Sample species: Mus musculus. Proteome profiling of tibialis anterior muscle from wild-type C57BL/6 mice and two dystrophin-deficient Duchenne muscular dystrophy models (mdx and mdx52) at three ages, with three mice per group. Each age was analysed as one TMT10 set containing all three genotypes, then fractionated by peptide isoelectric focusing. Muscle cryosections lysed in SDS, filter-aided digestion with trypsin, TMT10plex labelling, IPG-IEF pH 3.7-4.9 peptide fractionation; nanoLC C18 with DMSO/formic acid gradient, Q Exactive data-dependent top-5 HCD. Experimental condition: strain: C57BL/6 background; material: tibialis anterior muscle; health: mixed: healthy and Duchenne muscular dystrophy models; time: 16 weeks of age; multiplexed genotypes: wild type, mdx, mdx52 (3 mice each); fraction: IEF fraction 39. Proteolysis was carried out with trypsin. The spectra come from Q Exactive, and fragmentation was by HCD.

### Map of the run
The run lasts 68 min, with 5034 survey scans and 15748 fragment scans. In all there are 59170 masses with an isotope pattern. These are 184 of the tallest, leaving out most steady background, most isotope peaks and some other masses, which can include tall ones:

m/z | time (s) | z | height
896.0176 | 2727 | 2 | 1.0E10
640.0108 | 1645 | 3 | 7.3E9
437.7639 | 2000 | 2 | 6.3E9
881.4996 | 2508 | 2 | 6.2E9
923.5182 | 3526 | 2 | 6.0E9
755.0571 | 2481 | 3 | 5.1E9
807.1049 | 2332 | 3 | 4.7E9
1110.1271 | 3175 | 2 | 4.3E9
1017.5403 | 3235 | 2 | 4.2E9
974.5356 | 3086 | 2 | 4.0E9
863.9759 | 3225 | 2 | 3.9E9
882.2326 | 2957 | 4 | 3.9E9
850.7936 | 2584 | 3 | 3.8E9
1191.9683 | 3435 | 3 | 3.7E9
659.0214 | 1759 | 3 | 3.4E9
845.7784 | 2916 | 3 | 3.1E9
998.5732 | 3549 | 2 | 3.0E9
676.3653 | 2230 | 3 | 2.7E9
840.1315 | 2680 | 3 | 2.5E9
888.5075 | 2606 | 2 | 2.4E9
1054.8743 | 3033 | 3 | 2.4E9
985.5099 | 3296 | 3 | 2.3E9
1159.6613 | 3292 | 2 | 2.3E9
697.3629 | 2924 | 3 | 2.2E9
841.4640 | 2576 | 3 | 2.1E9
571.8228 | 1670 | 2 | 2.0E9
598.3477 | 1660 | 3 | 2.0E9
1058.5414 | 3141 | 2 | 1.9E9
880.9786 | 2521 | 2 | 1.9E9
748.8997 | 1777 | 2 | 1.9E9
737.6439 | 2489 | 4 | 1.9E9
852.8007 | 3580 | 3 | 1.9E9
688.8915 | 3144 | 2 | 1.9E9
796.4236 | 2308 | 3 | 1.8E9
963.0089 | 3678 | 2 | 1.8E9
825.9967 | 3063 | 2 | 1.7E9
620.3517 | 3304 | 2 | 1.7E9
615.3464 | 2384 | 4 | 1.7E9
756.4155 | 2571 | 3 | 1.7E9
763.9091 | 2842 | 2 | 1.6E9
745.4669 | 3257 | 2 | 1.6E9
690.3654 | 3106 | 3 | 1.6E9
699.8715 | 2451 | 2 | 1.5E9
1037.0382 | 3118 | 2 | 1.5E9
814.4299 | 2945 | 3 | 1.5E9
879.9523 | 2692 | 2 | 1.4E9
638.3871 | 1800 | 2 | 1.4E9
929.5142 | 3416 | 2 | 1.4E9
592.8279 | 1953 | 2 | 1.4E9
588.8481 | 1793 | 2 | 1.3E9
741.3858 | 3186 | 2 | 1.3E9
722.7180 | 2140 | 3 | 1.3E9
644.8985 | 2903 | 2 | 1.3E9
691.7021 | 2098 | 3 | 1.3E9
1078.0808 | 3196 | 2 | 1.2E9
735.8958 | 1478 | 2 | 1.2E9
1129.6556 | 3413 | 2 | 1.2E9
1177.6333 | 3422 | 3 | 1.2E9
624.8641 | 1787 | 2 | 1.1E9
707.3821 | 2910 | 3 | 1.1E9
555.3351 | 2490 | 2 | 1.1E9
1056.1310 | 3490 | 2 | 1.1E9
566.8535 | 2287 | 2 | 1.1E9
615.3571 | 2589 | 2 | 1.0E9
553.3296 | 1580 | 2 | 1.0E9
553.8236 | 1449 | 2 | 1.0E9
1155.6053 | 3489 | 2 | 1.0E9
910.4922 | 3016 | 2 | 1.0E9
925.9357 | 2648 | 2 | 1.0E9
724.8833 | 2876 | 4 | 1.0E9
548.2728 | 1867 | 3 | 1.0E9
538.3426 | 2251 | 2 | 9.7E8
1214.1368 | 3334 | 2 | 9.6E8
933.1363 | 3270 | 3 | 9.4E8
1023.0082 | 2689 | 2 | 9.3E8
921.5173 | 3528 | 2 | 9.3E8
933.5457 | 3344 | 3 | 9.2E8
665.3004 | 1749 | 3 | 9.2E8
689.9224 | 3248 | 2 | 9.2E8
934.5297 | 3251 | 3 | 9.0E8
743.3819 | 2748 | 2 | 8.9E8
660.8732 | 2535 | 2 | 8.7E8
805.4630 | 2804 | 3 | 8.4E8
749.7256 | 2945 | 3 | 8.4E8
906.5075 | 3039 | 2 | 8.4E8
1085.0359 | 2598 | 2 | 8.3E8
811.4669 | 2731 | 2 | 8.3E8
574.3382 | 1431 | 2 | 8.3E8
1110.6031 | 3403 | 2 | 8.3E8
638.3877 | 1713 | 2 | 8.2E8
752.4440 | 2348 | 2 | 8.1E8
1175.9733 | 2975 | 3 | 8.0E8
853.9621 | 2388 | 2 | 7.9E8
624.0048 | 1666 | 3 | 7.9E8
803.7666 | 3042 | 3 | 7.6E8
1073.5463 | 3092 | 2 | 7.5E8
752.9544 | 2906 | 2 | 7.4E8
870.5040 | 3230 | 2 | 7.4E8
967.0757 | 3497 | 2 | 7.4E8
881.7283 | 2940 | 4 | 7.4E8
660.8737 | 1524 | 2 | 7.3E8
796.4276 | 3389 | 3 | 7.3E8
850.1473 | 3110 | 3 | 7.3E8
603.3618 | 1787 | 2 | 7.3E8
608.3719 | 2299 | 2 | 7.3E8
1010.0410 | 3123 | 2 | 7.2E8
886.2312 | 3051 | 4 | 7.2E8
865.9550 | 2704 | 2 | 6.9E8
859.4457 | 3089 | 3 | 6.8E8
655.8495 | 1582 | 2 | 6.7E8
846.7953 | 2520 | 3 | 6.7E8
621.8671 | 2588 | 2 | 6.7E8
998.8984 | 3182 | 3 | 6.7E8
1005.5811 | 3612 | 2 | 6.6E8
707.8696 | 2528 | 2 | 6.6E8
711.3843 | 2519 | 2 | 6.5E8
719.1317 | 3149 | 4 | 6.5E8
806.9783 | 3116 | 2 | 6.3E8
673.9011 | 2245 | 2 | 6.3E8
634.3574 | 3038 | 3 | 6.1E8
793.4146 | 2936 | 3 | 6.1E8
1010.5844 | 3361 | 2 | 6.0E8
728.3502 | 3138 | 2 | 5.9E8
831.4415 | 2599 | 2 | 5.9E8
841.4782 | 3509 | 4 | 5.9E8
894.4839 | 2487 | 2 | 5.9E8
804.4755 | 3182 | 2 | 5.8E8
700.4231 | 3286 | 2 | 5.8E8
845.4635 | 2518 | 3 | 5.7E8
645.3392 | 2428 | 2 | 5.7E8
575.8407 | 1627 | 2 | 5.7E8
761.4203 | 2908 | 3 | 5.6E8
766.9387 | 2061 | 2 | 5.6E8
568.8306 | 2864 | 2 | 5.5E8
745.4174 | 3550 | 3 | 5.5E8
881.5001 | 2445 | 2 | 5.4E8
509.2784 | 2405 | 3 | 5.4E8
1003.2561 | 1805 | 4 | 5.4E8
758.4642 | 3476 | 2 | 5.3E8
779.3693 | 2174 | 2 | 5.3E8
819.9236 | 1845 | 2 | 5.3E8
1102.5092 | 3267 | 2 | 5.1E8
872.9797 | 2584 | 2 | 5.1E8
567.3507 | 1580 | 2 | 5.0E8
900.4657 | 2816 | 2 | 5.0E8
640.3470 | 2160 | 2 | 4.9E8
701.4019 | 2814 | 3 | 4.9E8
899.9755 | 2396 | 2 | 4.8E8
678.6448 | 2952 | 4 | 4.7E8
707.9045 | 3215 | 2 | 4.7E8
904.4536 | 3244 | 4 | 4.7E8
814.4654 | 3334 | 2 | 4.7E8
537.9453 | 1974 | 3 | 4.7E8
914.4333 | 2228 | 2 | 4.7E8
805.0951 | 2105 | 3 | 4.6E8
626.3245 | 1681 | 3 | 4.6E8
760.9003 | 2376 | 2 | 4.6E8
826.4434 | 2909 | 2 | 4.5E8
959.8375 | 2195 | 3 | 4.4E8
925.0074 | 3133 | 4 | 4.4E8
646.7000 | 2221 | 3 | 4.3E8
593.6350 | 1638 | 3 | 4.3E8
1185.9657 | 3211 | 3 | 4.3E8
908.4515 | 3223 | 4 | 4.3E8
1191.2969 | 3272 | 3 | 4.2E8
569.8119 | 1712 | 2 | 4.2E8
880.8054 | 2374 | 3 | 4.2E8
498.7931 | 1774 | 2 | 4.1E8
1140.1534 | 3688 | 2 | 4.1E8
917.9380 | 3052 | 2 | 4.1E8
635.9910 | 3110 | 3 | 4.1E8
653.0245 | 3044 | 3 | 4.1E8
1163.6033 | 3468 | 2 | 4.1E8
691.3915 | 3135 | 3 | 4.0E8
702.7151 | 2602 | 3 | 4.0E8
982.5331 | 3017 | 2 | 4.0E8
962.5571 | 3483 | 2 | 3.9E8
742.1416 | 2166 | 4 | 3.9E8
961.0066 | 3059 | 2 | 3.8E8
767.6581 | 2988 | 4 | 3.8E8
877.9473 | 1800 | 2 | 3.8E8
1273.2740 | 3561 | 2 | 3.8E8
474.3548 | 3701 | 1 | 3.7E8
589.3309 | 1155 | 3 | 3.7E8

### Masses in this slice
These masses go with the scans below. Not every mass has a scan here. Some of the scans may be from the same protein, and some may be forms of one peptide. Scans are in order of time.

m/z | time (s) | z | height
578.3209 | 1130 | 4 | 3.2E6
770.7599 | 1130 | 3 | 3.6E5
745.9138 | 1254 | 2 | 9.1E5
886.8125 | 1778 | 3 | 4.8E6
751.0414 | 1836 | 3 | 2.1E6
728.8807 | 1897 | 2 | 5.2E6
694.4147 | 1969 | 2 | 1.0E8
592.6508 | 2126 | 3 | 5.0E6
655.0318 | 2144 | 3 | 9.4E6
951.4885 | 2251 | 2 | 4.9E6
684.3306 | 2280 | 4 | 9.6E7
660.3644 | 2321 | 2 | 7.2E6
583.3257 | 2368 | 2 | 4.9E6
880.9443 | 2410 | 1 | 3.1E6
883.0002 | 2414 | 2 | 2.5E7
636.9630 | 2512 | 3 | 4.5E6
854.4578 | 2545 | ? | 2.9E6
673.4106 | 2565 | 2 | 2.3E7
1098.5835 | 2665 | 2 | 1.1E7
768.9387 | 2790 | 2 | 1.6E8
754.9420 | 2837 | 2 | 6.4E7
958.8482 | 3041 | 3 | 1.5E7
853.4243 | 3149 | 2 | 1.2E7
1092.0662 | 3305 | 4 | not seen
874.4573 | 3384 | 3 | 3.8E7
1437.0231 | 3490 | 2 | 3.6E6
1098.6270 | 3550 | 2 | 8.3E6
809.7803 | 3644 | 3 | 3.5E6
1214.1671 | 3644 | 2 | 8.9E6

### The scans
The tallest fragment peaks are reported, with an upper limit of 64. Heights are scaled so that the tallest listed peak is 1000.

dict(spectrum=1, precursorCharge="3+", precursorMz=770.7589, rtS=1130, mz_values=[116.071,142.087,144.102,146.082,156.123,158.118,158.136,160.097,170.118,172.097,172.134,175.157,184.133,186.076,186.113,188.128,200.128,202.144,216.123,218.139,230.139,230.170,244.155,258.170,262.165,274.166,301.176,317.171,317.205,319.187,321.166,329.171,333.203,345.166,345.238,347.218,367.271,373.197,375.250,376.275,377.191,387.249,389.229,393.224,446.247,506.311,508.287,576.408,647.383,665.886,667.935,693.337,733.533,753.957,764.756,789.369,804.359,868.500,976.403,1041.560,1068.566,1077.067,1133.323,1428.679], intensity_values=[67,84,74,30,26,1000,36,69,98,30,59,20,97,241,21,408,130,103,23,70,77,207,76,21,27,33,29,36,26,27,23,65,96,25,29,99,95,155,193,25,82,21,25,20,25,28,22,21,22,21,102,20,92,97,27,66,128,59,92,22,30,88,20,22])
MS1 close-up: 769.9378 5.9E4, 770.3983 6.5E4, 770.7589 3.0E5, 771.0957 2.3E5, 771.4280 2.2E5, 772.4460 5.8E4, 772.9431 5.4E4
Assigned peaks: tag ion (230.170), b1 (317.205), y2(2+) (367.271), y1 (376.275), b2 (446.247), y5(2+) (667.935), y2 (733.533), y7(2+) (753.957), p-H2O(3+) (764.756), b11(2+) (789.369), b6 (804.359), y10(2+) (868.500), b8 (976.403)
Best candidate: (tmt)-SEEGGDGDEK(tmt)DK(tmt)K(tmt) (almost certain, 99%)
Source protein: Plasma membrane calcium-transporting ATPase 1 (Atp2b1, G5E829)

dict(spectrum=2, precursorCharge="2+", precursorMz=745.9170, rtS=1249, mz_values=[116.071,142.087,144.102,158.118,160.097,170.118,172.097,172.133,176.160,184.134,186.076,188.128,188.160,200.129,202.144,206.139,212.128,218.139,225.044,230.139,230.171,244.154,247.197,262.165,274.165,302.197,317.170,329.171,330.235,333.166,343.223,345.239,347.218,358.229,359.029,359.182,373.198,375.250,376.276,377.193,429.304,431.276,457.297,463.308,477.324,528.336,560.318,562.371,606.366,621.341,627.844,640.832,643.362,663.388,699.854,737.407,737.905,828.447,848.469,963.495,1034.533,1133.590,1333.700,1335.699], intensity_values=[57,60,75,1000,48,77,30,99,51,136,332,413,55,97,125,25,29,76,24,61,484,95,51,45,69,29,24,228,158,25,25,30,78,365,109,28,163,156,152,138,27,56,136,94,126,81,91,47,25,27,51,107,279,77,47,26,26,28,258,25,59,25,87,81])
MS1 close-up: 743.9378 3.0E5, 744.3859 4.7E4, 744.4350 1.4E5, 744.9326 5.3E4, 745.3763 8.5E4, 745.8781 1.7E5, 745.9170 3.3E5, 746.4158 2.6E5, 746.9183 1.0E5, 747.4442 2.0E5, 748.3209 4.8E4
Assigned peaks: tag ion (230.171), a1 (330.235), b1 (358.229), y1 (376.276), a2 (429.304), b2 (457.297), y2 (477.324), b3 (528.336), y3 (606.366), b4 (643.362), y4 (663.388), p-NH3(2+) (737.407), p-NH3(2+) isotope (737.905), b6 (828.447), y6 (848.469), y7 (963.495), y8 (1034.533)
Best candidate: (tmt)-QVAN(deam)GQGETK(tmt) (almost certain, 99%)
Source protein: C-Jun-amino-terminal kinase-interacting protein 4 (Spag9, Q58A65)

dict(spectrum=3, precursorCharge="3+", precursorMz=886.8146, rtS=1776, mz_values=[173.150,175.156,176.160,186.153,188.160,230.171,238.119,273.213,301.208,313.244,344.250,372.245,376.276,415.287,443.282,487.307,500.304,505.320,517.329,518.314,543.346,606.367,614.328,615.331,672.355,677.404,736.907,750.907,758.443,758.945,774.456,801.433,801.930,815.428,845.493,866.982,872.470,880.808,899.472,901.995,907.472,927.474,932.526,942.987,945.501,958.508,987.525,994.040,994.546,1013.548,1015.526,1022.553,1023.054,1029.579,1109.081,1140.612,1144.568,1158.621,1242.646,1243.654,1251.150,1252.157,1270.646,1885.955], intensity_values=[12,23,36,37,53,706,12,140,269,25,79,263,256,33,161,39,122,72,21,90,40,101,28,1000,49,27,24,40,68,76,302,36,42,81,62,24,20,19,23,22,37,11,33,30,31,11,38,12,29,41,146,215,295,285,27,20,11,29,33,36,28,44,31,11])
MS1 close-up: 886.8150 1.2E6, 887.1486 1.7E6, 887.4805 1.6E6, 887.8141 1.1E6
Assigned peaks: tag ion (230.171), a1 (273.213), b1 (301.208), a2 (344.250), b2 (372.245), y1 (376.276), a3 (415.287), b3 (443.282), y2-H2O (487.307), b4 (500.304), y2 (505.320), y3 (606.367), b5 (615.331), b6 (672.355), y4 (677.404), b12(2+) (750.907), y10(2+) (758.443), y10(2+) isotope (758.945), y5 (774.456), b13(2+) (815.428), y6 (845.493), p-H2O(3+) (880.808), y13(2+) (901.995), b15(2+) (907.472), b9 (927.474), y7 (932.526), b16(2+) (942.987), y15(2+) (994.040), y16-H2O(2+) (1013.548), y16(2+) (1022.553), y16(2+) isotope (1023.054), y8 (1029.579), y9-H2O (1140.612), y9 (1158.621)
Best candidate: (tmt)-AAAGDGPSASEK(tmt)EPSAPATEK(tmt) (almost certain, 99%)
Source protein: Myosin light chain kinase 2, skeletal/cardiac muscle (Mylk2, Q8VCR8)

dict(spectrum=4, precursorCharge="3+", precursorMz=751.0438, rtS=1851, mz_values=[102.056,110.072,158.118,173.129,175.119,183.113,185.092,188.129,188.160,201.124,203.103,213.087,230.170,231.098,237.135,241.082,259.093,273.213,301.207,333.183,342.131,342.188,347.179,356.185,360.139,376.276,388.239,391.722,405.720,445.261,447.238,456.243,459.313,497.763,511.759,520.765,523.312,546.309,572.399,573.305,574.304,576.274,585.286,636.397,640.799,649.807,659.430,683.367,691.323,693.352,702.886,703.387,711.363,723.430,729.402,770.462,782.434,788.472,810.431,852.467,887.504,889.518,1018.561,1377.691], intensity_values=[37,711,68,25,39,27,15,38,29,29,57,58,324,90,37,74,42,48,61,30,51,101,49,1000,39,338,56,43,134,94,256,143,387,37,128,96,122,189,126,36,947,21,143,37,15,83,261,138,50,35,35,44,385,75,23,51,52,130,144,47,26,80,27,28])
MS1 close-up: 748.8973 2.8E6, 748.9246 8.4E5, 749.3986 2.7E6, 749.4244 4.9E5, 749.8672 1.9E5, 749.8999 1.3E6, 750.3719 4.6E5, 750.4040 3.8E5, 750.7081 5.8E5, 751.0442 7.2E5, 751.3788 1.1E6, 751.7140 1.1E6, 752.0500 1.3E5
Assigned peaks: imm(E) (102.056), imm(H) (110.072), internal-VT-CO (173.129), internal-VT-H2O (183.113), internal-VT (201.124), internal-TE-CO (203.103), internal-TE-H2O (213.087), tag ion (230.170), internal-TE (231.098), internal-HV (237.135), internal-EE-H2O (241.082), internal-EE (259.093), a1 (273.213), b1 (301.207), internal-TEE-H2O (342.131), b5-H2O(2+) (347.179), b5(2+) (356.185), internal-TEE (360.139), y1 (376.276), b2 (388.239), b6(2+) (405.720), b3 (445.261), b7-H2O(2+) (447.238), b7(2+) (456.243), y2-CH4SO (459.313), b8-H2O(2+) (511.759), b8(2+) (520.765), y2 (523.312), a4 (546.309), y3-CH4SO (572.399), b4 (574.304), b9(2+) (585.286), y3 (636.397), b10-H2O(2+) (640.799), b10(2+) (649.807), y4-CH4SO (659.430), a5 (683.367), b11-H2O(2+) (691.323), b5-H2O (693.352), b5 (711.363), y4 (723.430), a6 (782.434), y5-CH4SO (788.472), b6 (810.431), y5 (852.467), y6-CH4SO (889.518), y7-CH4SO (1018.561), y10-CH4SO (1377.691)
Best candidate: (tmt)-ASGEHVTEEETESLM(ox)K(tmt) (more likely than not, 75%)

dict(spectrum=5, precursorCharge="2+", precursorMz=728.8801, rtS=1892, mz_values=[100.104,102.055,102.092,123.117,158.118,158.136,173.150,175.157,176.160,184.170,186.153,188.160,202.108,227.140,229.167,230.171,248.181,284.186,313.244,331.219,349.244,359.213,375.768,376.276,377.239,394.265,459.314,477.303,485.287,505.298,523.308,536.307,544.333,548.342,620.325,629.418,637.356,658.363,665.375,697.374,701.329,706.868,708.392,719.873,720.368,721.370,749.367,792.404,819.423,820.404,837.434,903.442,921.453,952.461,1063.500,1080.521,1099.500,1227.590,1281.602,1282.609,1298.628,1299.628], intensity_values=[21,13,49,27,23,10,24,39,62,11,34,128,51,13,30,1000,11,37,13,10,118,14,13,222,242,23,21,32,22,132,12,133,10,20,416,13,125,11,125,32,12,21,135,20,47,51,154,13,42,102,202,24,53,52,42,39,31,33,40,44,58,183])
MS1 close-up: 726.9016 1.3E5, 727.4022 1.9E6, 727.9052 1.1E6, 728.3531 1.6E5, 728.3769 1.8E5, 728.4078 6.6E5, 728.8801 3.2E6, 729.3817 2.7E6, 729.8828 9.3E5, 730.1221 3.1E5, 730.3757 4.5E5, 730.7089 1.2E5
Assigned peaks: imm(E) (102.055), tag ion (230.171), a1 (349.244), y1 (376.276), b1 (377.239), a2 (477.303), b2 (505.298), y2 (536.307), b3 (620.325), y3 (637.356), y4 (708.392), p-H2O(2+) (719.873), p-NH3(2+) (720.368), a4 (721.370), b4 (749.367), a5 (792.404), y5-H2O (819.423), b5 (820.404), y5 (837.434), b6-H2O (903.442), b6 (921.453), y6 (952.461), y7-NH3 (1063.500), y7 (1080.521)
Best candidate: (tmt)-FQDEATC(cam)K(tmt) (almost certain, 99%)
Source protein: Epidermal growth factor receptor (Egfr, Q01279)

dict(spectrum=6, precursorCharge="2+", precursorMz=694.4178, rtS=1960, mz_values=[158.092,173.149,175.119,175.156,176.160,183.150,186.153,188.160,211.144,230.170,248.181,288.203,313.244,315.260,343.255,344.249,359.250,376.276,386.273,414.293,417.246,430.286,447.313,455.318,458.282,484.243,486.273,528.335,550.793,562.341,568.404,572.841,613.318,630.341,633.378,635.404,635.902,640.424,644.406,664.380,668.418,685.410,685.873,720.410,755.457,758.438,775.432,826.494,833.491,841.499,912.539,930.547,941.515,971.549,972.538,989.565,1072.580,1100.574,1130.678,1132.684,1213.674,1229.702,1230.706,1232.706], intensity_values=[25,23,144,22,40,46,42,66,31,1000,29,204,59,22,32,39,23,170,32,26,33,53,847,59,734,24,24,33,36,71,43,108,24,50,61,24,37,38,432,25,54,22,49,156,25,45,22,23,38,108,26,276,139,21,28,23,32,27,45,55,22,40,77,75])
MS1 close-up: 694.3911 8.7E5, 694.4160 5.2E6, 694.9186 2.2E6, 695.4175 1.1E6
Assigned peaks: internal-PI-CO (183.150), internal-PI (211.144), tag ion (230.170), y1-NH3 (359.250), y1 (376.276), y6(2+) (417.246), a1 (430.286), y2 (447.313), b1 (458.282), internal-PISAD (484.243), y3 (562.341), y4 (633.378), a3 (640.424), b3 (668.418), p-H2O(2+) (685.410), y5 (720.410), b4 (755.457), b5 (826.494), y6 (833.491), y7-H2O (912.539), y7 (930.547), b6 (941.515)
Best candidate: (tmt)-K(succ)PISADAK(tmt) (highly likely, 90%)
Source protein: Four and a half LIM domains protein 1 (Fhl1, P97447)

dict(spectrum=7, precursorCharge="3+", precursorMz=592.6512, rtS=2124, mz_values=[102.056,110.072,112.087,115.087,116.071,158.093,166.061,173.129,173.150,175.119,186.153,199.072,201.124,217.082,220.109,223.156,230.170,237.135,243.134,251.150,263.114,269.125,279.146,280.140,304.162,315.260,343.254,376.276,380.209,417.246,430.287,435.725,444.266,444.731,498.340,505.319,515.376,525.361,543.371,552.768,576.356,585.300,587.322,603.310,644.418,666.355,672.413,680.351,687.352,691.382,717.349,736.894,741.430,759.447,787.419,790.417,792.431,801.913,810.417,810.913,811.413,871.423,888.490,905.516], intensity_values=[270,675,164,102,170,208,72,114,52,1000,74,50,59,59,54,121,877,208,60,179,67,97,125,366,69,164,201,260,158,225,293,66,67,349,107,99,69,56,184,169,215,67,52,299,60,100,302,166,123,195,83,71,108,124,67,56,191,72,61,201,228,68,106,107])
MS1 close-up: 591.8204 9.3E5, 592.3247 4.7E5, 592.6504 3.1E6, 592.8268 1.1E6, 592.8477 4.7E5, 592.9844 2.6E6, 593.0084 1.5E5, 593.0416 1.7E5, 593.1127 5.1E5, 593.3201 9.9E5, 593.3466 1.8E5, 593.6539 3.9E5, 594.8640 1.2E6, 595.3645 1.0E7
Assigned peaks: nothing assigned
Best candidate: none found

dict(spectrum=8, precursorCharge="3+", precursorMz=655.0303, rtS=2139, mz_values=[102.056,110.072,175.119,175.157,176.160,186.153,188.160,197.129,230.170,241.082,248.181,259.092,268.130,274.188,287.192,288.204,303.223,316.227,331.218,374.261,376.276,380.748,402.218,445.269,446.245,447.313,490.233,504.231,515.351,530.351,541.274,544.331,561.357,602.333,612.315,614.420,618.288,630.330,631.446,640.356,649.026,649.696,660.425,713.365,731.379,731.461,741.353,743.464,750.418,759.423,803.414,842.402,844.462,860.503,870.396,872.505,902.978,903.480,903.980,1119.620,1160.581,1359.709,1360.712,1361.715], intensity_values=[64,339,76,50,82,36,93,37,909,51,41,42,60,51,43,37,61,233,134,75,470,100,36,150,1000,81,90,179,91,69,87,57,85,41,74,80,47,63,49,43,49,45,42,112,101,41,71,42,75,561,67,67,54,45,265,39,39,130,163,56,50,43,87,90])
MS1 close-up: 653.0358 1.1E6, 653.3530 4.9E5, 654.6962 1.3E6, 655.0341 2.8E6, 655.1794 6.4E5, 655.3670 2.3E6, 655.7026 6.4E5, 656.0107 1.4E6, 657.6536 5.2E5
Assigned peaks: imm(E) (102.056), tag ion (230.170), internal-EE-H2O (241.082), internal-EE (259.092), a1 (303.223), y3(2+) (316.227), b1 (331.218), y1 (376.276), y4(2+) (380.748), y5(2+) (445.269), b2 (446.245), y2-NH3 (515.351), a4 (602.333), b4-H2O (612.315), y3-NH3 (614.420), b4 (630.330), y3 (631.446), p-H2O(3+) (649.026), b5-H2O (713.365), b5 (731.379), y4-NH3 (743.464), y11-H2O(2+) (750.418), y11(2+) (759.423), b6 (844.462), y5-NH3 (872.505), y7 (1119.620)
Best candidate: (tmt)-TDPSTLTEEEVRK(tmt) (almost certain, 99%)
Source protein: Monofunctional C1-tetrahydrofolate synthase, mitochondrial (Mthfd1l, Q3V3R1)

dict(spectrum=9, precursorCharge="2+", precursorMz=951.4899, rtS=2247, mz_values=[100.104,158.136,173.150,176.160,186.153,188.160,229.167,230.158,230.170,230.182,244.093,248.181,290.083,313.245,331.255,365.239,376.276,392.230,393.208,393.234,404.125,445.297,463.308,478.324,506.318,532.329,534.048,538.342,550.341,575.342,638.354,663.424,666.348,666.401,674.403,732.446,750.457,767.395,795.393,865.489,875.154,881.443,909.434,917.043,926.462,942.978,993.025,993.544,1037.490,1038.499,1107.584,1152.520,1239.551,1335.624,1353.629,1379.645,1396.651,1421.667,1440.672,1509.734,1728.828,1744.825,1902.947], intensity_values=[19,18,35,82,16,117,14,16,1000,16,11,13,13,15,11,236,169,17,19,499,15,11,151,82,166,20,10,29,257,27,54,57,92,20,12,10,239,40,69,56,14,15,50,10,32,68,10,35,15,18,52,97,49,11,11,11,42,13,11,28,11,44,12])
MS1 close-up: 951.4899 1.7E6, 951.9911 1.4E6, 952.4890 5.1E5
Assigned peaks: tag ion (230.170), internal-EN (244.093), internal-C(cam)E (290.083), a1 (365.239), y1 (376.276), b1 (393.234), internal-C(cam)EN (404.125), y2-H2O (445.297), y2 (463.308), a2 (478.324), b2 (506.318), y3-H2O (532.329), y3 (550.341), a3 (638.354), y4 (663.424), b3 (666.348), y5-H2O (732.446), y5 (750.457), a4 (767.395), b4 (795.393), y6 (865.489), a5 (881.443), b5 (909.434), p-NH3(2+) (942.978), y7 (993.544), b6 (1037.490), b6 isotope (1038.499), y8 (1107.584), b7 (1152.520), b8 (1239.551), y10 (1396.651), b10-H2O (1421.667), y11 (1509.734)
Best candidate: (tmt)-YIC(cam)ENQDSISSK(tmt) (almost certain, 99%)
Source protein: Albumin (ALB, P02768, Homo sapiens), a common contaminant

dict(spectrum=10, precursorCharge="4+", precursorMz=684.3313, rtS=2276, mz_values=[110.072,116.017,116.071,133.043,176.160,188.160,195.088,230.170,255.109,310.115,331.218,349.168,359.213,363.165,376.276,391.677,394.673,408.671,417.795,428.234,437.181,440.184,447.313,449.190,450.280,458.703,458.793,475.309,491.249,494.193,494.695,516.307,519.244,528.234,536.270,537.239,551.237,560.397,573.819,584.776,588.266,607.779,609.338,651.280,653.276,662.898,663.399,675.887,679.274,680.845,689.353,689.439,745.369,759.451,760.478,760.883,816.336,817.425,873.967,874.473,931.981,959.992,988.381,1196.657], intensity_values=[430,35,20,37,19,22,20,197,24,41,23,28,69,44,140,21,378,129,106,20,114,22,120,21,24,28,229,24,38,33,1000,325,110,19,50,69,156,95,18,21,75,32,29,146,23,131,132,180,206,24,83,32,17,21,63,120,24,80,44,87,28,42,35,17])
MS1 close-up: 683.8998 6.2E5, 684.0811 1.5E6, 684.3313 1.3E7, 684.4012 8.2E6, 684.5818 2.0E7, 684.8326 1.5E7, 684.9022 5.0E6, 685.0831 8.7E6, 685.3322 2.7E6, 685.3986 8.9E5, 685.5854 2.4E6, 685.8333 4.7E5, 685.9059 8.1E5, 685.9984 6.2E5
Assigned peaks: nothing assigned
Best candidate: unknown

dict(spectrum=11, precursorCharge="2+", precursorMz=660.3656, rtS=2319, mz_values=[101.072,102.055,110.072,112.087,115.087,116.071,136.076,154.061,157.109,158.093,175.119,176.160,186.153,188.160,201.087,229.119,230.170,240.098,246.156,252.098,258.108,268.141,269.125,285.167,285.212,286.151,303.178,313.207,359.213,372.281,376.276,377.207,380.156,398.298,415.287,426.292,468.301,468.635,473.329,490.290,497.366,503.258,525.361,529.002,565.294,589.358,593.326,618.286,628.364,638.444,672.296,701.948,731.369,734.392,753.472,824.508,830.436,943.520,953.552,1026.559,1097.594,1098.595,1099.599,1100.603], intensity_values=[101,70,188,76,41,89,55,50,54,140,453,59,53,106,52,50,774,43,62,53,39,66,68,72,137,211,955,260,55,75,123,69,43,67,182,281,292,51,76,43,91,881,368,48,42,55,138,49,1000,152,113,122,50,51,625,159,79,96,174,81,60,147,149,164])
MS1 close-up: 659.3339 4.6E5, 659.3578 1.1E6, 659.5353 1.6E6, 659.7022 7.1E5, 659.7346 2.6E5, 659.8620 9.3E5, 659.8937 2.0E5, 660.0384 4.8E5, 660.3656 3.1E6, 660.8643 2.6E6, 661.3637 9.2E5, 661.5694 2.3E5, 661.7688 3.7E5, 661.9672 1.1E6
Assigned peaks: imm(Q) (101.072), imm(E) (102.055), imm(R-NH3) (112.087), y1-H2O (157.109), y1-NH3 (158.093), y1 (175.119), tag ion (230.170), y2-H2O (285.167), y2-NH3 (286.151), y2 (303.178), b1 (377.207), b2-CH4SO (426.292), b2 (490.290), y4 (503.258), b3-CH4SO (525.361), b3 (589.358), y5 (618.286), p-CH4SO(2+) (628.364), b4-CH4SO (638.444), y6 (731.369), b5-CH4SO (753.472), b6-CH4SO (824.508), y7 (830.436), y8 (943.520), b7-CH4SO (953.552)
Best candidate: (tmt)-M(ox)LVLDAEQR (almost certain, 99%)
Source protein: Mitogen-activated protein kinase 12 (Mapk12, O08911)

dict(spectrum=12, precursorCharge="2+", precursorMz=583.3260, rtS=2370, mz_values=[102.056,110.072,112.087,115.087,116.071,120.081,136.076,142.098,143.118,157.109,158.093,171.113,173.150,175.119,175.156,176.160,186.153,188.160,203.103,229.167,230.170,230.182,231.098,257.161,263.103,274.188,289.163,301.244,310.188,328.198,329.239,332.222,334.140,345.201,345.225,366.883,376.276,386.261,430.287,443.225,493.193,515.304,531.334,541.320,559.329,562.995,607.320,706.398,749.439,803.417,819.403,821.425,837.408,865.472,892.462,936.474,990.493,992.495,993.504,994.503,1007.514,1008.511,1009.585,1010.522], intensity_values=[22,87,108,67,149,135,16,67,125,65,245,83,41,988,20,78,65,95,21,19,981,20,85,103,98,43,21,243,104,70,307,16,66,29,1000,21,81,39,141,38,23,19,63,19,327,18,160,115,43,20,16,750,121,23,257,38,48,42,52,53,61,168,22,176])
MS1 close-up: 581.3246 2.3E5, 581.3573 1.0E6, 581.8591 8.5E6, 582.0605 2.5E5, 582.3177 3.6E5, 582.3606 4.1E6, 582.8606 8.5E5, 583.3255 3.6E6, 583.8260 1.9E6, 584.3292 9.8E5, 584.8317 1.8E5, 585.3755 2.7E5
Assigned peaks: imm(E) (102.056), imm(R-NH3) (112.087), imm(F) (120.081), internal-AV-CO (143.118), y1-H2O (157.109), y1-NH3 (158.093), internal-AV (171.113), y1 (175.119), internal-TE-CO (203.103), tag ion (230.170), internal-TE (231.098), y2-NH3 (257.161), internal-FD (263.103), y2 (274.188), a1 (301.244), y3-NH3 (328.198), b1 (329.239), internal-FDA (334.140), y3 (345.225), b2 (430.287), y4-NH3 (443.225), internal-TEFD (493.193), a3 (531.334), b3-H2O (541.320), b3 (559.329), y5 (607.320), b4 (706.398), b5-H2O (803.417), y7-H2O (819.403), b5 (821.425), y7 (837.408), b6 (892.462)
Best candidate: (tmt)-VTEFDAVR (almost certain, 99%)
Source protein: Vacuolar protein sorting-associated protein 45 (Vps45, P97390)

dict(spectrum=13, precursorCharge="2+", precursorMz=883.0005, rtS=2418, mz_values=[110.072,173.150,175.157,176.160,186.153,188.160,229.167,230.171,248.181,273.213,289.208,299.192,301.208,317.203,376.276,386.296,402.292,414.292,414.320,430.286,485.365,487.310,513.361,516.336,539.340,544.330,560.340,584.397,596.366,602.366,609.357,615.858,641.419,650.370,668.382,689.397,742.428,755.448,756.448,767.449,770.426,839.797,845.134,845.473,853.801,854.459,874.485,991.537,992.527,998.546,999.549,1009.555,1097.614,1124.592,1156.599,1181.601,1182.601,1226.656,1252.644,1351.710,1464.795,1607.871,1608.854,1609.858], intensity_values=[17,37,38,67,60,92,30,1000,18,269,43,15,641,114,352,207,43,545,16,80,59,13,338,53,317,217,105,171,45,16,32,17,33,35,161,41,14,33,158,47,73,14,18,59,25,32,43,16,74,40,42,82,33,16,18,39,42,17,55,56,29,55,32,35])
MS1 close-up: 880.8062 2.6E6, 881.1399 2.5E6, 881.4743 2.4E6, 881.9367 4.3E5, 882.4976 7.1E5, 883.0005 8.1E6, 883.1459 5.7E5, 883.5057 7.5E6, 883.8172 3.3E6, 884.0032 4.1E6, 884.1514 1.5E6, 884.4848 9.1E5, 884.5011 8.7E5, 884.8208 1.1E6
Assigned peaks: tag ion (230.171), a1 (273.213), b1 (301.208), y1 (376.276), a2 (386.296), b2 (414.292), a3 (485.365), b3 (513.361), y2 (539.340), b4 (584.397), b5 (641.419), y3-H2O (650.370), y3 (668.382), b6 (756.448), y4 (767.449), p-NH3(2+) (874.485), y6-H2O (991.537), y6-NH3 (992.527), b8 (998.546), b8 isotope (999.549), y6 (1009.555), b9 (1097.614), y7 (1124.592), y8 (1181.601), y8 isotope (1182.601), b10 (1226.656), y9 (1252.644), y10 (1351.710), y11 (1464.795)
Best candidate: (tmt)-AIVAGDQNVEYK(tmt) (almost certain, 99%)
Source protein: Four and a half LIM domains protein 1 (Fhl1, P97447)

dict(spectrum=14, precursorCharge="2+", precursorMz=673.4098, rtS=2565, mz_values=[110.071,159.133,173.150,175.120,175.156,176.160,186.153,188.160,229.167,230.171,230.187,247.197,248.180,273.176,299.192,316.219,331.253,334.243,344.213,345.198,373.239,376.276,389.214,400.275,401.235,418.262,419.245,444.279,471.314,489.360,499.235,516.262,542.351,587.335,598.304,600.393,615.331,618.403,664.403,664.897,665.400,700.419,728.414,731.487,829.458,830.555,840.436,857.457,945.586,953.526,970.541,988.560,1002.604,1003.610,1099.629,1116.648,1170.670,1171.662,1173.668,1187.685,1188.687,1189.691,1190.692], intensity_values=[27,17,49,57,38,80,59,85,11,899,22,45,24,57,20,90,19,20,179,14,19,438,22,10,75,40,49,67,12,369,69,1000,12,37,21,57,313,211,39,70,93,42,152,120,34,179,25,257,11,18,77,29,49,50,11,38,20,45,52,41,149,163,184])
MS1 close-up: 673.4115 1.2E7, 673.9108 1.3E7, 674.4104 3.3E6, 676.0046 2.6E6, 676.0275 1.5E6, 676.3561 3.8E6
Assigned peaks: tag ion (230.171), a1 (316.219), b1 (344.213), a2 (373.239), y1 (376.276), b2 (401.235), y2 (489.360), b3-NH3 (499.235), b3 (516.262), a4 (587.335), b4-NH3 (598.304), y3-H2O (600.393), b4 (615.331), y3 (618.403), p-H2O(2+) (664.403), p-NH3(2+) (664.897), p-NH3(2+) isotope (665.400), a5 (700.419), b5 (728.414), y4 (731.487), a6 (829.458), y5 (830.555), b6-NH3 (840.436), b6 (857.457), y6 (945.586), b7 (970.541), y7 (1002.604), y7 isotope (1003.610)
Best candidate: (tmt)-NGDVIELK(tmt) (almost certain, 99%)
Source protein: Tyrosine-protein phosphatase non-receptor type 11 (Ptpn11, P35235)

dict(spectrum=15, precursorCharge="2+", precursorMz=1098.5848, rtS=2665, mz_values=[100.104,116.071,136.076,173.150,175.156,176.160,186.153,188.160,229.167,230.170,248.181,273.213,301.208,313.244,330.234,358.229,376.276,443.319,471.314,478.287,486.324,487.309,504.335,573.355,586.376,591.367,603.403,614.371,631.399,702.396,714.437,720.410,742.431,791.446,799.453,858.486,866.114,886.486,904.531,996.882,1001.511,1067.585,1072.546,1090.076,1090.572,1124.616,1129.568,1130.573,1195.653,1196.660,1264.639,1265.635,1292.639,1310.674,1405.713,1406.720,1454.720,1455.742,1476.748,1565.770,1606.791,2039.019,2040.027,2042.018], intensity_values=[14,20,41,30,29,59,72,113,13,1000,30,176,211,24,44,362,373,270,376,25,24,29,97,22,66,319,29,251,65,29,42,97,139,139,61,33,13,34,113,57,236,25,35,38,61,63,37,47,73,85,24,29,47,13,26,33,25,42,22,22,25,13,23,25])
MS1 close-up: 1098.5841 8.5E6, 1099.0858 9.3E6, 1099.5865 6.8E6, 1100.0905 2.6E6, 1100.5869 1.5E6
Assigned peaks: imm(Y) (136.076), tag ion (230.170), a1 (273.213), b1 (301.208), a2 (330.234), b2 (358.229), y1 (376.276), a3 (443.319), b3 (471.314), y2-H2O (486.324), y2-NH3 (487.309), y2 (504.335), y3-H2O (573.355), a4 (586.376), y3 (591.367), b4 (614.371), y4-H2O (702.396), a5 (714.437), y4 (720.410), b5 (742.431), y5 (791.446), b6 (799.453), a7 (858.486), b7 (886.486), y6 (904.531), b8 (1001.511), y7 (1067.585), b9 (1072.546), p-NH3(2+) (1090.076), p-NH3(2+) isotope (1090.572), y8 (1124.616), b10 (1129.568), b10 isotope (1130.573), y9 (1195.653), y9 isotope (1196.660), a11 (1264.639), a11 isotope (1265.635), b11 (1292.639), y10 (1310.674), b12 (1405.713), b12 isotope (1406.720), b13 (1476.748), y13-NH3 (1565.770)
Best candidate: (tmt)-AGLE(me)QGSDAGYLAESQK(tmt) (highly likely, 90%)
Source protein: Trifunctional enzyme subunit alpha, mitochondrial (Hadha, Q8BMS1)

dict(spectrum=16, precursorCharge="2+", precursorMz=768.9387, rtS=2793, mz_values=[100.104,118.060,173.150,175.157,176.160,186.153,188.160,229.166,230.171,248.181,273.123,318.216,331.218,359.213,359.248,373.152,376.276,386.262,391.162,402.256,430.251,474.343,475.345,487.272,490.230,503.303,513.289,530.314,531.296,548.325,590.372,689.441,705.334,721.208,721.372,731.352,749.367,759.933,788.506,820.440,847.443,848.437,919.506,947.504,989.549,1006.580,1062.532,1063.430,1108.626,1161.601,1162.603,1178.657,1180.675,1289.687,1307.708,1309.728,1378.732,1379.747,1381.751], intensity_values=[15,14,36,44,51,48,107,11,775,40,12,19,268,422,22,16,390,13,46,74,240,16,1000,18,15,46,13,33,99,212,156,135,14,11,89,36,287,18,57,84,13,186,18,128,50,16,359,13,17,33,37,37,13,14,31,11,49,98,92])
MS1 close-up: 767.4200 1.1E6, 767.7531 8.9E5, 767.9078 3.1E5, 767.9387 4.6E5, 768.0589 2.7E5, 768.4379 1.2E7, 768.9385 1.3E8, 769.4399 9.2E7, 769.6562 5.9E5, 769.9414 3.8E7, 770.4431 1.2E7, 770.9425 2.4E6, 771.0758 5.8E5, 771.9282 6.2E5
Assigned peaks: tag ion (230.171), a1 (331.218), b1 (359.213), y1-NH3 (359.248), internal-ATW(diox)-H2O (373.152), y1 (376.276), internal-ATW(diox) (391.162), a2 (402.256), b2 (430.251), y2 (475.345), internal-ATW(diox)V (490.230), a3 (503.303), b3-H2O (513.289), b3 (531.296), y3 (590.372), y4 (689.441), a4 (721.372), b4-H2O (731.352), b4 (749.367), p-H2O(2+) (759.933), y5 (788.506), a5 (820.440), b5 (848.437), a6 (919.506), b6 (947.504), y6-NH3 (989.549), y6 (1006.580), b7 (1062.532), b8 (1161.601), b8 isotope (1162.603), y8 (1178.657)
Best candidate: (tmt)-EATW(diox)VVDVK(tmt) (highly likely, 90%)
Source protein: Sterol carrier protein 2 (Scp2, P32020)

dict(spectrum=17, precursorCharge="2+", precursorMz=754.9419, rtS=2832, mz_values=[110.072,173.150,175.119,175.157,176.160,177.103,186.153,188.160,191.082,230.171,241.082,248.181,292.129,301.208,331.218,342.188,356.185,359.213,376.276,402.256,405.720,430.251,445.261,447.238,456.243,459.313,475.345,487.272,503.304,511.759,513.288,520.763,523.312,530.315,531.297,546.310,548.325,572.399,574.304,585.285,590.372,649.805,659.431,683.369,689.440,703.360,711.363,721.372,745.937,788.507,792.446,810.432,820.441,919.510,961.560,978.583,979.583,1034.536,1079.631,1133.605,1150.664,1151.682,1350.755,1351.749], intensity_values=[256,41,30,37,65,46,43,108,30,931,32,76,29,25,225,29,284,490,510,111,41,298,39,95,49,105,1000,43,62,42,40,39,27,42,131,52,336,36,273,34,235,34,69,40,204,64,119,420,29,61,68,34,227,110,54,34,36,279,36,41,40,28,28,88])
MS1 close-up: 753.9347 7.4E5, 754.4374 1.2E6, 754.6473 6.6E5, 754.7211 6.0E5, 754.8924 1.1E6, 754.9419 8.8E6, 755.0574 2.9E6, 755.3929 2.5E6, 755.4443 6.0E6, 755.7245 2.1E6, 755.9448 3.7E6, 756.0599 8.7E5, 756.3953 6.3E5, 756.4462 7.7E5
Compared with scan 16, the neutral mass is about 27.99 Da lighter. Shared peaks include scan 16's b1, b2, b3, y1, y2, y3, y4 and y5. Moved by the same mass: scan 16's b4 to 721.372, b5 to 820.441, b6 to 919.510, b7 to 1034.536, b8 to 1133.605.
Assigned peaks: tag ion (230.171), internal-TW(kyn) (292.129), a1 (331.218), b1 (359.213), y1 (376.276), a2 (402.256), b2 (430.251), y2 (475.345), a3 (503.304), b3-H2O (513.288), b3 (531.297), y3 (590.372), y4 (689.440), b4-H2O (703.360), b4 (721.372), p-H2O(2+) (745.937), y5 (788.507), a5 (792.446), b5 (820.441), b6 (919.510), y6-NH3 (961.560), y6 (978.583), y6 isotope (979.583), b7 (1034.536), y7 (1079.631), b8 (1133.605), y8 (1150.664)
Best candidate: (tmt)-EATW(kyn)VVDVK(tmt) (highly likely, 90%)
Source protein: Sterol carrier protein 2 (Scp2, P32020)

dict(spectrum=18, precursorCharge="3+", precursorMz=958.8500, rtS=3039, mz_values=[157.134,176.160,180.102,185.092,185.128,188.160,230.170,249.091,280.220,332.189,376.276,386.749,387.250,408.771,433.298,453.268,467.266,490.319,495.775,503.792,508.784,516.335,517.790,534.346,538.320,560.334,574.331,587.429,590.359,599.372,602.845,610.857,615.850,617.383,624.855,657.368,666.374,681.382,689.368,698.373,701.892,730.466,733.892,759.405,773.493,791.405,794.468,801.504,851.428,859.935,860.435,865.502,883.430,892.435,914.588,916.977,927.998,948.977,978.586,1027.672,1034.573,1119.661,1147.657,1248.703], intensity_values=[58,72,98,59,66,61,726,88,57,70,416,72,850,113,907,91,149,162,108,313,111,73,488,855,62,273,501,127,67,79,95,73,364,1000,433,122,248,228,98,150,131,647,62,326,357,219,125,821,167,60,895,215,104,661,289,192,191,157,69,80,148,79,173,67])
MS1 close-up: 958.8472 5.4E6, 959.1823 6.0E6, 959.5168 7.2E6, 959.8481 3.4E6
Assigned peaks: internal-LA-CO (157.134), internal-LA (185.128), tag ion (230.170), internal-TM(ox) (249.091), y4-H2O(2+) (332.189), y1 (376.276), b3(2+) (387.250), y2 (433.298), b4(2+) (467.266), b5-H2O(2+) (508.784), y3-H2O (516.335), b5(2+) (517.790), y3 (534.346), b6(2+) (574.331), b1 (587.429), b7-H2O(2+) (615.850), y4-CH4SO (617.383), b7(2+) (624.855), y4 (681.382), b8-H2O(2+) (689.368), b8(2+) (698.373), y5-CH4SO (730.466), b9(2+) (733.892), b3 (773.493), b10(2+) (791.405), y5 (794.468), y6-CH4SO (801.504), y6 (865.502), b12-H2O(2+) (883.430), b12(2+) (892.435), y7-CH4SO (914.588), b13(2+) (948.977), y7 (978.586), y8-CH4SO (1027.672), b5 (1034.573), a6 (1119.661), b6 (1147.657), b7 (1248.703)
Best candidate: (tmt)-K(tmt)ADC(cam)TITM(ox)ADSDLLALM(ox)TGK(tmt) (almost certain, 99%)
Source protein: Sterol carrier protein 2 (Scp2, P32020)

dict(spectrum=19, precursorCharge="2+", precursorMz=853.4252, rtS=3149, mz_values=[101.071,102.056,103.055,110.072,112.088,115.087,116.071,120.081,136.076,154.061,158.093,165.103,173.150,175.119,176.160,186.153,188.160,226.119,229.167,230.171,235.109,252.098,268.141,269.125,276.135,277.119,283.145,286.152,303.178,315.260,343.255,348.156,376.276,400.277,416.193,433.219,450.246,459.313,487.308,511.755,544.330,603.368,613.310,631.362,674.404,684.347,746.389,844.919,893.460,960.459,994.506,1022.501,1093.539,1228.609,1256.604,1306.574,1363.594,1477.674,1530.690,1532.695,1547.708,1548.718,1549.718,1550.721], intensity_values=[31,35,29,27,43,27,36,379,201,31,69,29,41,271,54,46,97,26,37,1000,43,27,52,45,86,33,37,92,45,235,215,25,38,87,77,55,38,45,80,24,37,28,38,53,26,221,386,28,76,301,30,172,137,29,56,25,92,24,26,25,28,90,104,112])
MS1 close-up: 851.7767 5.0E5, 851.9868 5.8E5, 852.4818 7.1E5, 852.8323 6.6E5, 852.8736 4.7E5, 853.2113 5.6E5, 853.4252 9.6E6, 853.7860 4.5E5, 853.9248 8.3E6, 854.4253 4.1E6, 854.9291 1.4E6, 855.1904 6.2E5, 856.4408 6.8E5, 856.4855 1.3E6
Assigned peaks: imm(Q) (101.071), imm(E) (102.056), imm(R-NH3) (112.088), imm(F) (120.081), imm(Y) (136.076), y1-NH3 (158.093), y1 (175.119), tag ion (230.171), internal-AY (235.109), internal-FQ (276.135), internal-FE (277.119), y2-NH3 (286.152), y2 (303.178), a1 (315.260), b1 (343.255), internal-FEA (348.156), b2 (400.277), y3-NH3 (433.219), y3 (450.246), a3 (459.313), b3 (487.308), b4 (544.330), a5 (603.368), y4 (613.310), b5 (631.362), y5 (684.347), b6 (746.389), p-NH3(2+) (844.919), b7 (893.460), y7 (960.459), a8 (994.506), b8 (1022.501), b9 (1093.539), a10 (1228.609), b10 (1256.604), y11 (1306.574), y12 (1363.594)
Best candidate: (tmt)-LGSGSDFEAYFQR (almost certain, 99%)
Source protein: N-acetylated-alpha-linked acidic dipeptidase 2 (Naalad2, Q9CZR2)

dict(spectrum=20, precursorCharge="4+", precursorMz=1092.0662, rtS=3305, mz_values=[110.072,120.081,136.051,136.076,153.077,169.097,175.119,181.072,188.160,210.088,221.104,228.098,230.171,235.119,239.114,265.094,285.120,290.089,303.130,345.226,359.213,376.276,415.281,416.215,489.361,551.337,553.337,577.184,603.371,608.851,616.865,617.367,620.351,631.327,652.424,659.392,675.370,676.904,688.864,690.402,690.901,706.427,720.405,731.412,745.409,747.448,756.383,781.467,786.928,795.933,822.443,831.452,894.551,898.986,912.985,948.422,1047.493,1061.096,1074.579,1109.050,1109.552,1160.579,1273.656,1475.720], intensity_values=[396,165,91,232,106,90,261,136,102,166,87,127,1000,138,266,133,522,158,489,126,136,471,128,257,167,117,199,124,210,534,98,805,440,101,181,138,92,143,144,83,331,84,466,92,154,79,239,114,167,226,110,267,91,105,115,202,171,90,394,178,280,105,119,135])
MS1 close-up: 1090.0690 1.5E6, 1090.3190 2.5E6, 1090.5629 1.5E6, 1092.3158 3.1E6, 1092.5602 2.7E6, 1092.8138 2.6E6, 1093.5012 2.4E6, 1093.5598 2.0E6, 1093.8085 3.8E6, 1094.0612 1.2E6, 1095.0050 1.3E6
Assigned peaks: imm(F) (120.081), imm(Y) (136.076), tag ion (230.171), b1 (359.213), y1 (376.276), y2 (489.361), b6(2+) (551.337), b7(2+) (608.851), b4 (631.327), y3 (652.424), b8(2+) (688.864), y7(2+) (706.427), b9(2+) (745.409), y4 (781.467), b10-H2O(2+) (786.928), b10(2+) (795.933), b11-H2O(2+) (822.443), b11(2+) (831.452), y5 (894.551), b12(2+) (912.985), y13(2+) (1074.579), b15(2+) (1109.050), b15(2+) isotope (1109.552)
Best candidate: (tmt)-ENSALK(tmt)DC(cam)LTAYYNDPAFYEEC(cam)K(tmt)LEYLK(tmt) isolated at M+1 (almost certain, 98%)
Source protein: COX assembly mitochondrial protein homolog (Cmc1, Q9CPZ8)

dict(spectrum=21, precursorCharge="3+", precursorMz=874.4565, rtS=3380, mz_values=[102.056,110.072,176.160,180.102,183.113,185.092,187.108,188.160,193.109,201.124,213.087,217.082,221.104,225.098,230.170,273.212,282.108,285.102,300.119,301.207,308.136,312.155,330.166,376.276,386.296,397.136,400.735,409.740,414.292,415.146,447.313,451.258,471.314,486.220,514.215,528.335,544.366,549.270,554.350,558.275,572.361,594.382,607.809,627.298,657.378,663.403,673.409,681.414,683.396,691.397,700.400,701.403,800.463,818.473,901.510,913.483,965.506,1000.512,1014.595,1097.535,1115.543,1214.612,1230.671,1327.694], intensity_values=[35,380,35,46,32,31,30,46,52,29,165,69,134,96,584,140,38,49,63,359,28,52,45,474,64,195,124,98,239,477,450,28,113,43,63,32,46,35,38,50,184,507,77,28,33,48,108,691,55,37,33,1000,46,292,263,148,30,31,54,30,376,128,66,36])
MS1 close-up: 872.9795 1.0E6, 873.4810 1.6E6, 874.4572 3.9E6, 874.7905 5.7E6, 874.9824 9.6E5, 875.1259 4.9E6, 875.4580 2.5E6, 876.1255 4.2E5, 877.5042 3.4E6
Assigned peaks: imm(E) (102.056), imm(H) (110.072), internal-LS-H2O (183.113), internal-PD-CO (185.092), internal-LS (201.124), internal-PD (213.087), internal-SE (217.082), internal-HS (225.098), tag ion (230.170), a1 (273.212), internal-PDS-H2O (282.108), internal-M(ox)H (285.102), internal-PDS (300.119), b1 (301.207), internal-LSE-H2O (312.155), internal-LSE (330.166), y1 (376.276), a2 (386.296), y5-H2O(2+) (400.735), y5(2+) (409.740), b2 (414.292), internal-PDSD (415.146), y2 (447.313), b3 (471.314), internal-PDSDV (514.215), a4 (544.366), b4-H2O (554.350), b4 (572.361), y3 (594.382), internal-PDSDVL (627.298), y4-H2O (663.403), a5 (673.409), y4 (681.414), b5-H2O (683.396), b5 (701.403), y5-H2O (800.463), y5 (818.473), y6-CH4SO (901.510), b7 (913.483), y6 (965.506), b8 (1000.512), y7-CH4SO (1014.595), b9-H2O (1097.535), b9 (1115.543), b10 (1214.612), y9-CH4SO (1230.671), b11 (1327.694)
Best candidate: (tmt)-AIGTEPDSDVLSEIM(ox)HSFAK(tmt) (almost certain, 99%)
Source protein: Importin-5 (Ipo5, Q8BKC5)

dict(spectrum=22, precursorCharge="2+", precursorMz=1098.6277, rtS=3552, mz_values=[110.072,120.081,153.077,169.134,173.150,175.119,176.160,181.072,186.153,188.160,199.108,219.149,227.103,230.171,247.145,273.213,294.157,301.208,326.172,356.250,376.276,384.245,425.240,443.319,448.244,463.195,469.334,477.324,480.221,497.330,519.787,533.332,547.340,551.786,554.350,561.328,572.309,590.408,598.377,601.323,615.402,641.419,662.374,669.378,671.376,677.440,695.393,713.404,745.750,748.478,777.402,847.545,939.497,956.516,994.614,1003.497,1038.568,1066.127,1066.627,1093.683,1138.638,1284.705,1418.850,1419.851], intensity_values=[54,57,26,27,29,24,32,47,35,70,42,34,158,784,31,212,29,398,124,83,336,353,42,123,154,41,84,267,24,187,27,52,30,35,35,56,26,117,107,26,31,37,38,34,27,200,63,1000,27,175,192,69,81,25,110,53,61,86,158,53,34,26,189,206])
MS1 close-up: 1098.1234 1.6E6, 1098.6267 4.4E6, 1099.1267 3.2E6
Assigned peaks: imm(F) (120.081), tag ion (230.171), a1 (273.213), b1 (301.208), internal-PEV (326.172), y1 (376.276), b2-CH4SO (384.245), internal-PEVV (425.240), b2 (448.244), y2 (477.324), b3-CH4SO (497.330), a3 (533.332), y8(2+) (547.340), b3 (561.328), internal-PEVVF (572.309), y3 (590.408), b4-CH4SO (598.377), b4 (662.374), internal-PEVVFV (671.376), y4 (677.440), b5-CH4SO (713.404), y5 (748.478), b5 (777.402), y6 (847.545), b7-CH4SO (939.497), y7 (994.614), b7 (1003.497), b8-CH4SO (1038.568), p-CH4SO(2+) (1066.127), p-CH4SO(2+) isotope (1066.627), y8 (1093.683), b10-CH4SO (1284.705), y11 (1418.850), y11 isotope (1419.851)
Best candidate: (tmt)-AM(ox)ITDPEVVFVASLTK(tmt) isolated at M+1 (almost certain, 99%)
Source protein: Intermembrane lipid transfer protein VPS13C (Vps13c, Q8BX70)

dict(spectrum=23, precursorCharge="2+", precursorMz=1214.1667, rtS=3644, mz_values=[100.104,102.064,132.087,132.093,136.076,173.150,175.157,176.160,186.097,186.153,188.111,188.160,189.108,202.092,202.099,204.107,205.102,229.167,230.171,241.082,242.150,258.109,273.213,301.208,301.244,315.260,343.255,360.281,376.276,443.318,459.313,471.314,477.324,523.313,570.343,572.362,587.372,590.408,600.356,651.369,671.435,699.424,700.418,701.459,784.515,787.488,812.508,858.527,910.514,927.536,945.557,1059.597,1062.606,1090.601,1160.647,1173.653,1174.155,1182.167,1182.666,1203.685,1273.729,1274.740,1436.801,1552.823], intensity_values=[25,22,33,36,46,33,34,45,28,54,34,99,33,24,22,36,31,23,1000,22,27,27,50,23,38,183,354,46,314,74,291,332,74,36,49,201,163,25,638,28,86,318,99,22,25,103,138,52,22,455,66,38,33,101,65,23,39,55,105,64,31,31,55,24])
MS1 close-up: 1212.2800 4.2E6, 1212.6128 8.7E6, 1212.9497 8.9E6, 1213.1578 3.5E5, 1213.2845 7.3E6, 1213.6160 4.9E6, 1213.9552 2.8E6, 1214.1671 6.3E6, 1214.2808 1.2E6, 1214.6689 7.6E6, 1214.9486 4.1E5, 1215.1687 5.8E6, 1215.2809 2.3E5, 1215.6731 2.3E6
Assigned peaks: imm(Y) (136.076), tag ion (230.171), internal-LQ (242.150), internal-QE (258.109), a1 (315.260), b1 (343.255), y1 (376.276), a2 (443.318), y2-CH4SO (459.313), b2 (471.314), y2 (523.313), a3 (572.362), y3-CH4SO (587.372), b3 (600.356), y3 (651.369), b4 (699.424), a5 (784.515), y5-CH4SO (787.488), b5 (812.508), y6-CH4SO (858.527), b6-NH3 (910.514), b6 (927.536), y7-CH4SO (945.557), y8-CH4SO (1059.597), a7 (1062.606), b7 (1090.601), y9-CH4SO (1160.647), p-CH4SO(2+) (1182.167), p-CH4SO(2+) isotope (1182.666), b8 (1203.685), y10-CH4SO (1273.729), y10-CH4SO isotope (1274.740), y11-CH4SO (1436.801)
Best candidate: (tmt)-LQEVLDYLTNSASLQM(ox)K(tmt) (almost certain, 99%)
Source protein: NEDD8-activating enzyme E1 catalytic subunit (Uba3, Q8C878)

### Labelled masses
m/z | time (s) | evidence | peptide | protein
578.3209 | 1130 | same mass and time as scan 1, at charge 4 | (tmt)-SEEGGDGDEK(tmt)DK(tmt)K(tmt) | Atp2b1
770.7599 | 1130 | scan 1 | (tmt)-SEEGGDGDEK(tmt)DK(tmt)K(tmt) | Atp2b1
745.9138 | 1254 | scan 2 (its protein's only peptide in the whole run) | (tmt)-QVAN(deam)GQGETK(tmt) | Spag9 (rests on one peptide)
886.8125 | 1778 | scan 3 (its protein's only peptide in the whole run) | (tmt)-AAAGDGPSASEK(tmt)EPSAPATEK(tmt) | Mylk2 (rests on one peptide)
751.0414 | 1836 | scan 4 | (tmt)-ASGEHVTEEETESLM(ox)K(tmt) (uncertain) | -
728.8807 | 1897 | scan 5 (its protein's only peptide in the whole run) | (tmt)-FQDEATC(cam)K(tmt) | Egfr (rests on one peptide)
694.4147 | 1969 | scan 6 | (tmt)-K(succ)PISADAK(tmt) | Fhl1
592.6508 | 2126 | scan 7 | unassigned | -
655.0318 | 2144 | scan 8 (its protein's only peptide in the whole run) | (tmt)-TDPSTLTEEEVRK(tmt) | Mthfd1l (rests on one peptide)
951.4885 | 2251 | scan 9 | (tmt)-YIC(cam)ENQDSISSK(tmt) | ALB of Homo sapiens, a contaminant
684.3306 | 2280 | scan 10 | unassigned | -
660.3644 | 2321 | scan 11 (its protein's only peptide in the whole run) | (tmt)-M(ox)LVLDAEQR | Mapk12 (rests on one peptide)
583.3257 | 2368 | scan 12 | (tmt)-VTEFDAVR | Vps45
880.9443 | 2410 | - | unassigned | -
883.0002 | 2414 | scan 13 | (tmt)-AIVAGDQNVEYK(tmt) | Fhl1
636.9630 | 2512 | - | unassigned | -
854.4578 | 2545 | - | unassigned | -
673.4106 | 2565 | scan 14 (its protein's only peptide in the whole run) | (tmt)-NGDVIELK(tmt) | Ptpn11 (rests on one peptide)
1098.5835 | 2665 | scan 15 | (tmt)-AGLE(me)QGSDAGYLAESQK(tmt) | Hadha
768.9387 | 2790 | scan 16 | (tmt)-EATW(diox)VVDVK(tmt) | Scp2
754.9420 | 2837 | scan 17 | (tmt)-EATW(kyn)VVDVK(tmt) | Scp2
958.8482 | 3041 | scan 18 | (tmt)-K(tmt)ADC(cam)TITM(ox)ADSDLLALM(ox)TGK(tmt) | Scp2
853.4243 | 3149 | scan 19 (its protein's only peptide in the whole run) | (tmt)-LGSGSDFEAYFQR | Naalad2 (rests on one peptide)
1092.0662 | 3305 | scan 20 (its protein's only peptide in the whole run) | (tmt)-ENSALK(tmt)DC(cam)LTAYYNDPAFYEEC(cam)K(tmt)LEYLK(tmt) isolated at M+1 | Cmc1 (rests on one peptide)
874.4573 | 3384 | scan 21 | (tmt)-AIGTEPDSDVLSEIM(ox)HSFAK(tmt) | Ipo5
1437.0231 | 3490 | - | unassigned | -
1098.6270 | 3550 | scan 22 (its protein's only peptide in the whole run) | (tmt)-AM(ox)ITDPEVVFVASLTK(tmt) isolated at M+1 | Vps13c (rests on one peptide)
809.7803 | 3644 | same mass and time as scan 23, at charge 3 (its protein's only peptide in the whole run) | (tmt)-LQEVLDYLTNSASLQM(ox)K(tmt) | Uba3 (rests on one peptide)
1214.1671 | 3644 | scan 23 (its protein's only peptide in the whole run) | (tmt)-LQEVLDYLTNSASLQM(ox)K(tmt) | Uba3 (rests on one peptide)

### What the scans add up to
- Scans 6 and 13: 2 peptides of Four and a half LIM domains protein 1 (Fhl1, P97447). These scans cover residues 45-52 and 107-118 of its 280 residues.
- Scans 16, 17 and 18: 2 peptides of Sterol carrier protein 2 (Scp2, P32020). These scans cover residues 471-479 and 492-511 of its 547 residues.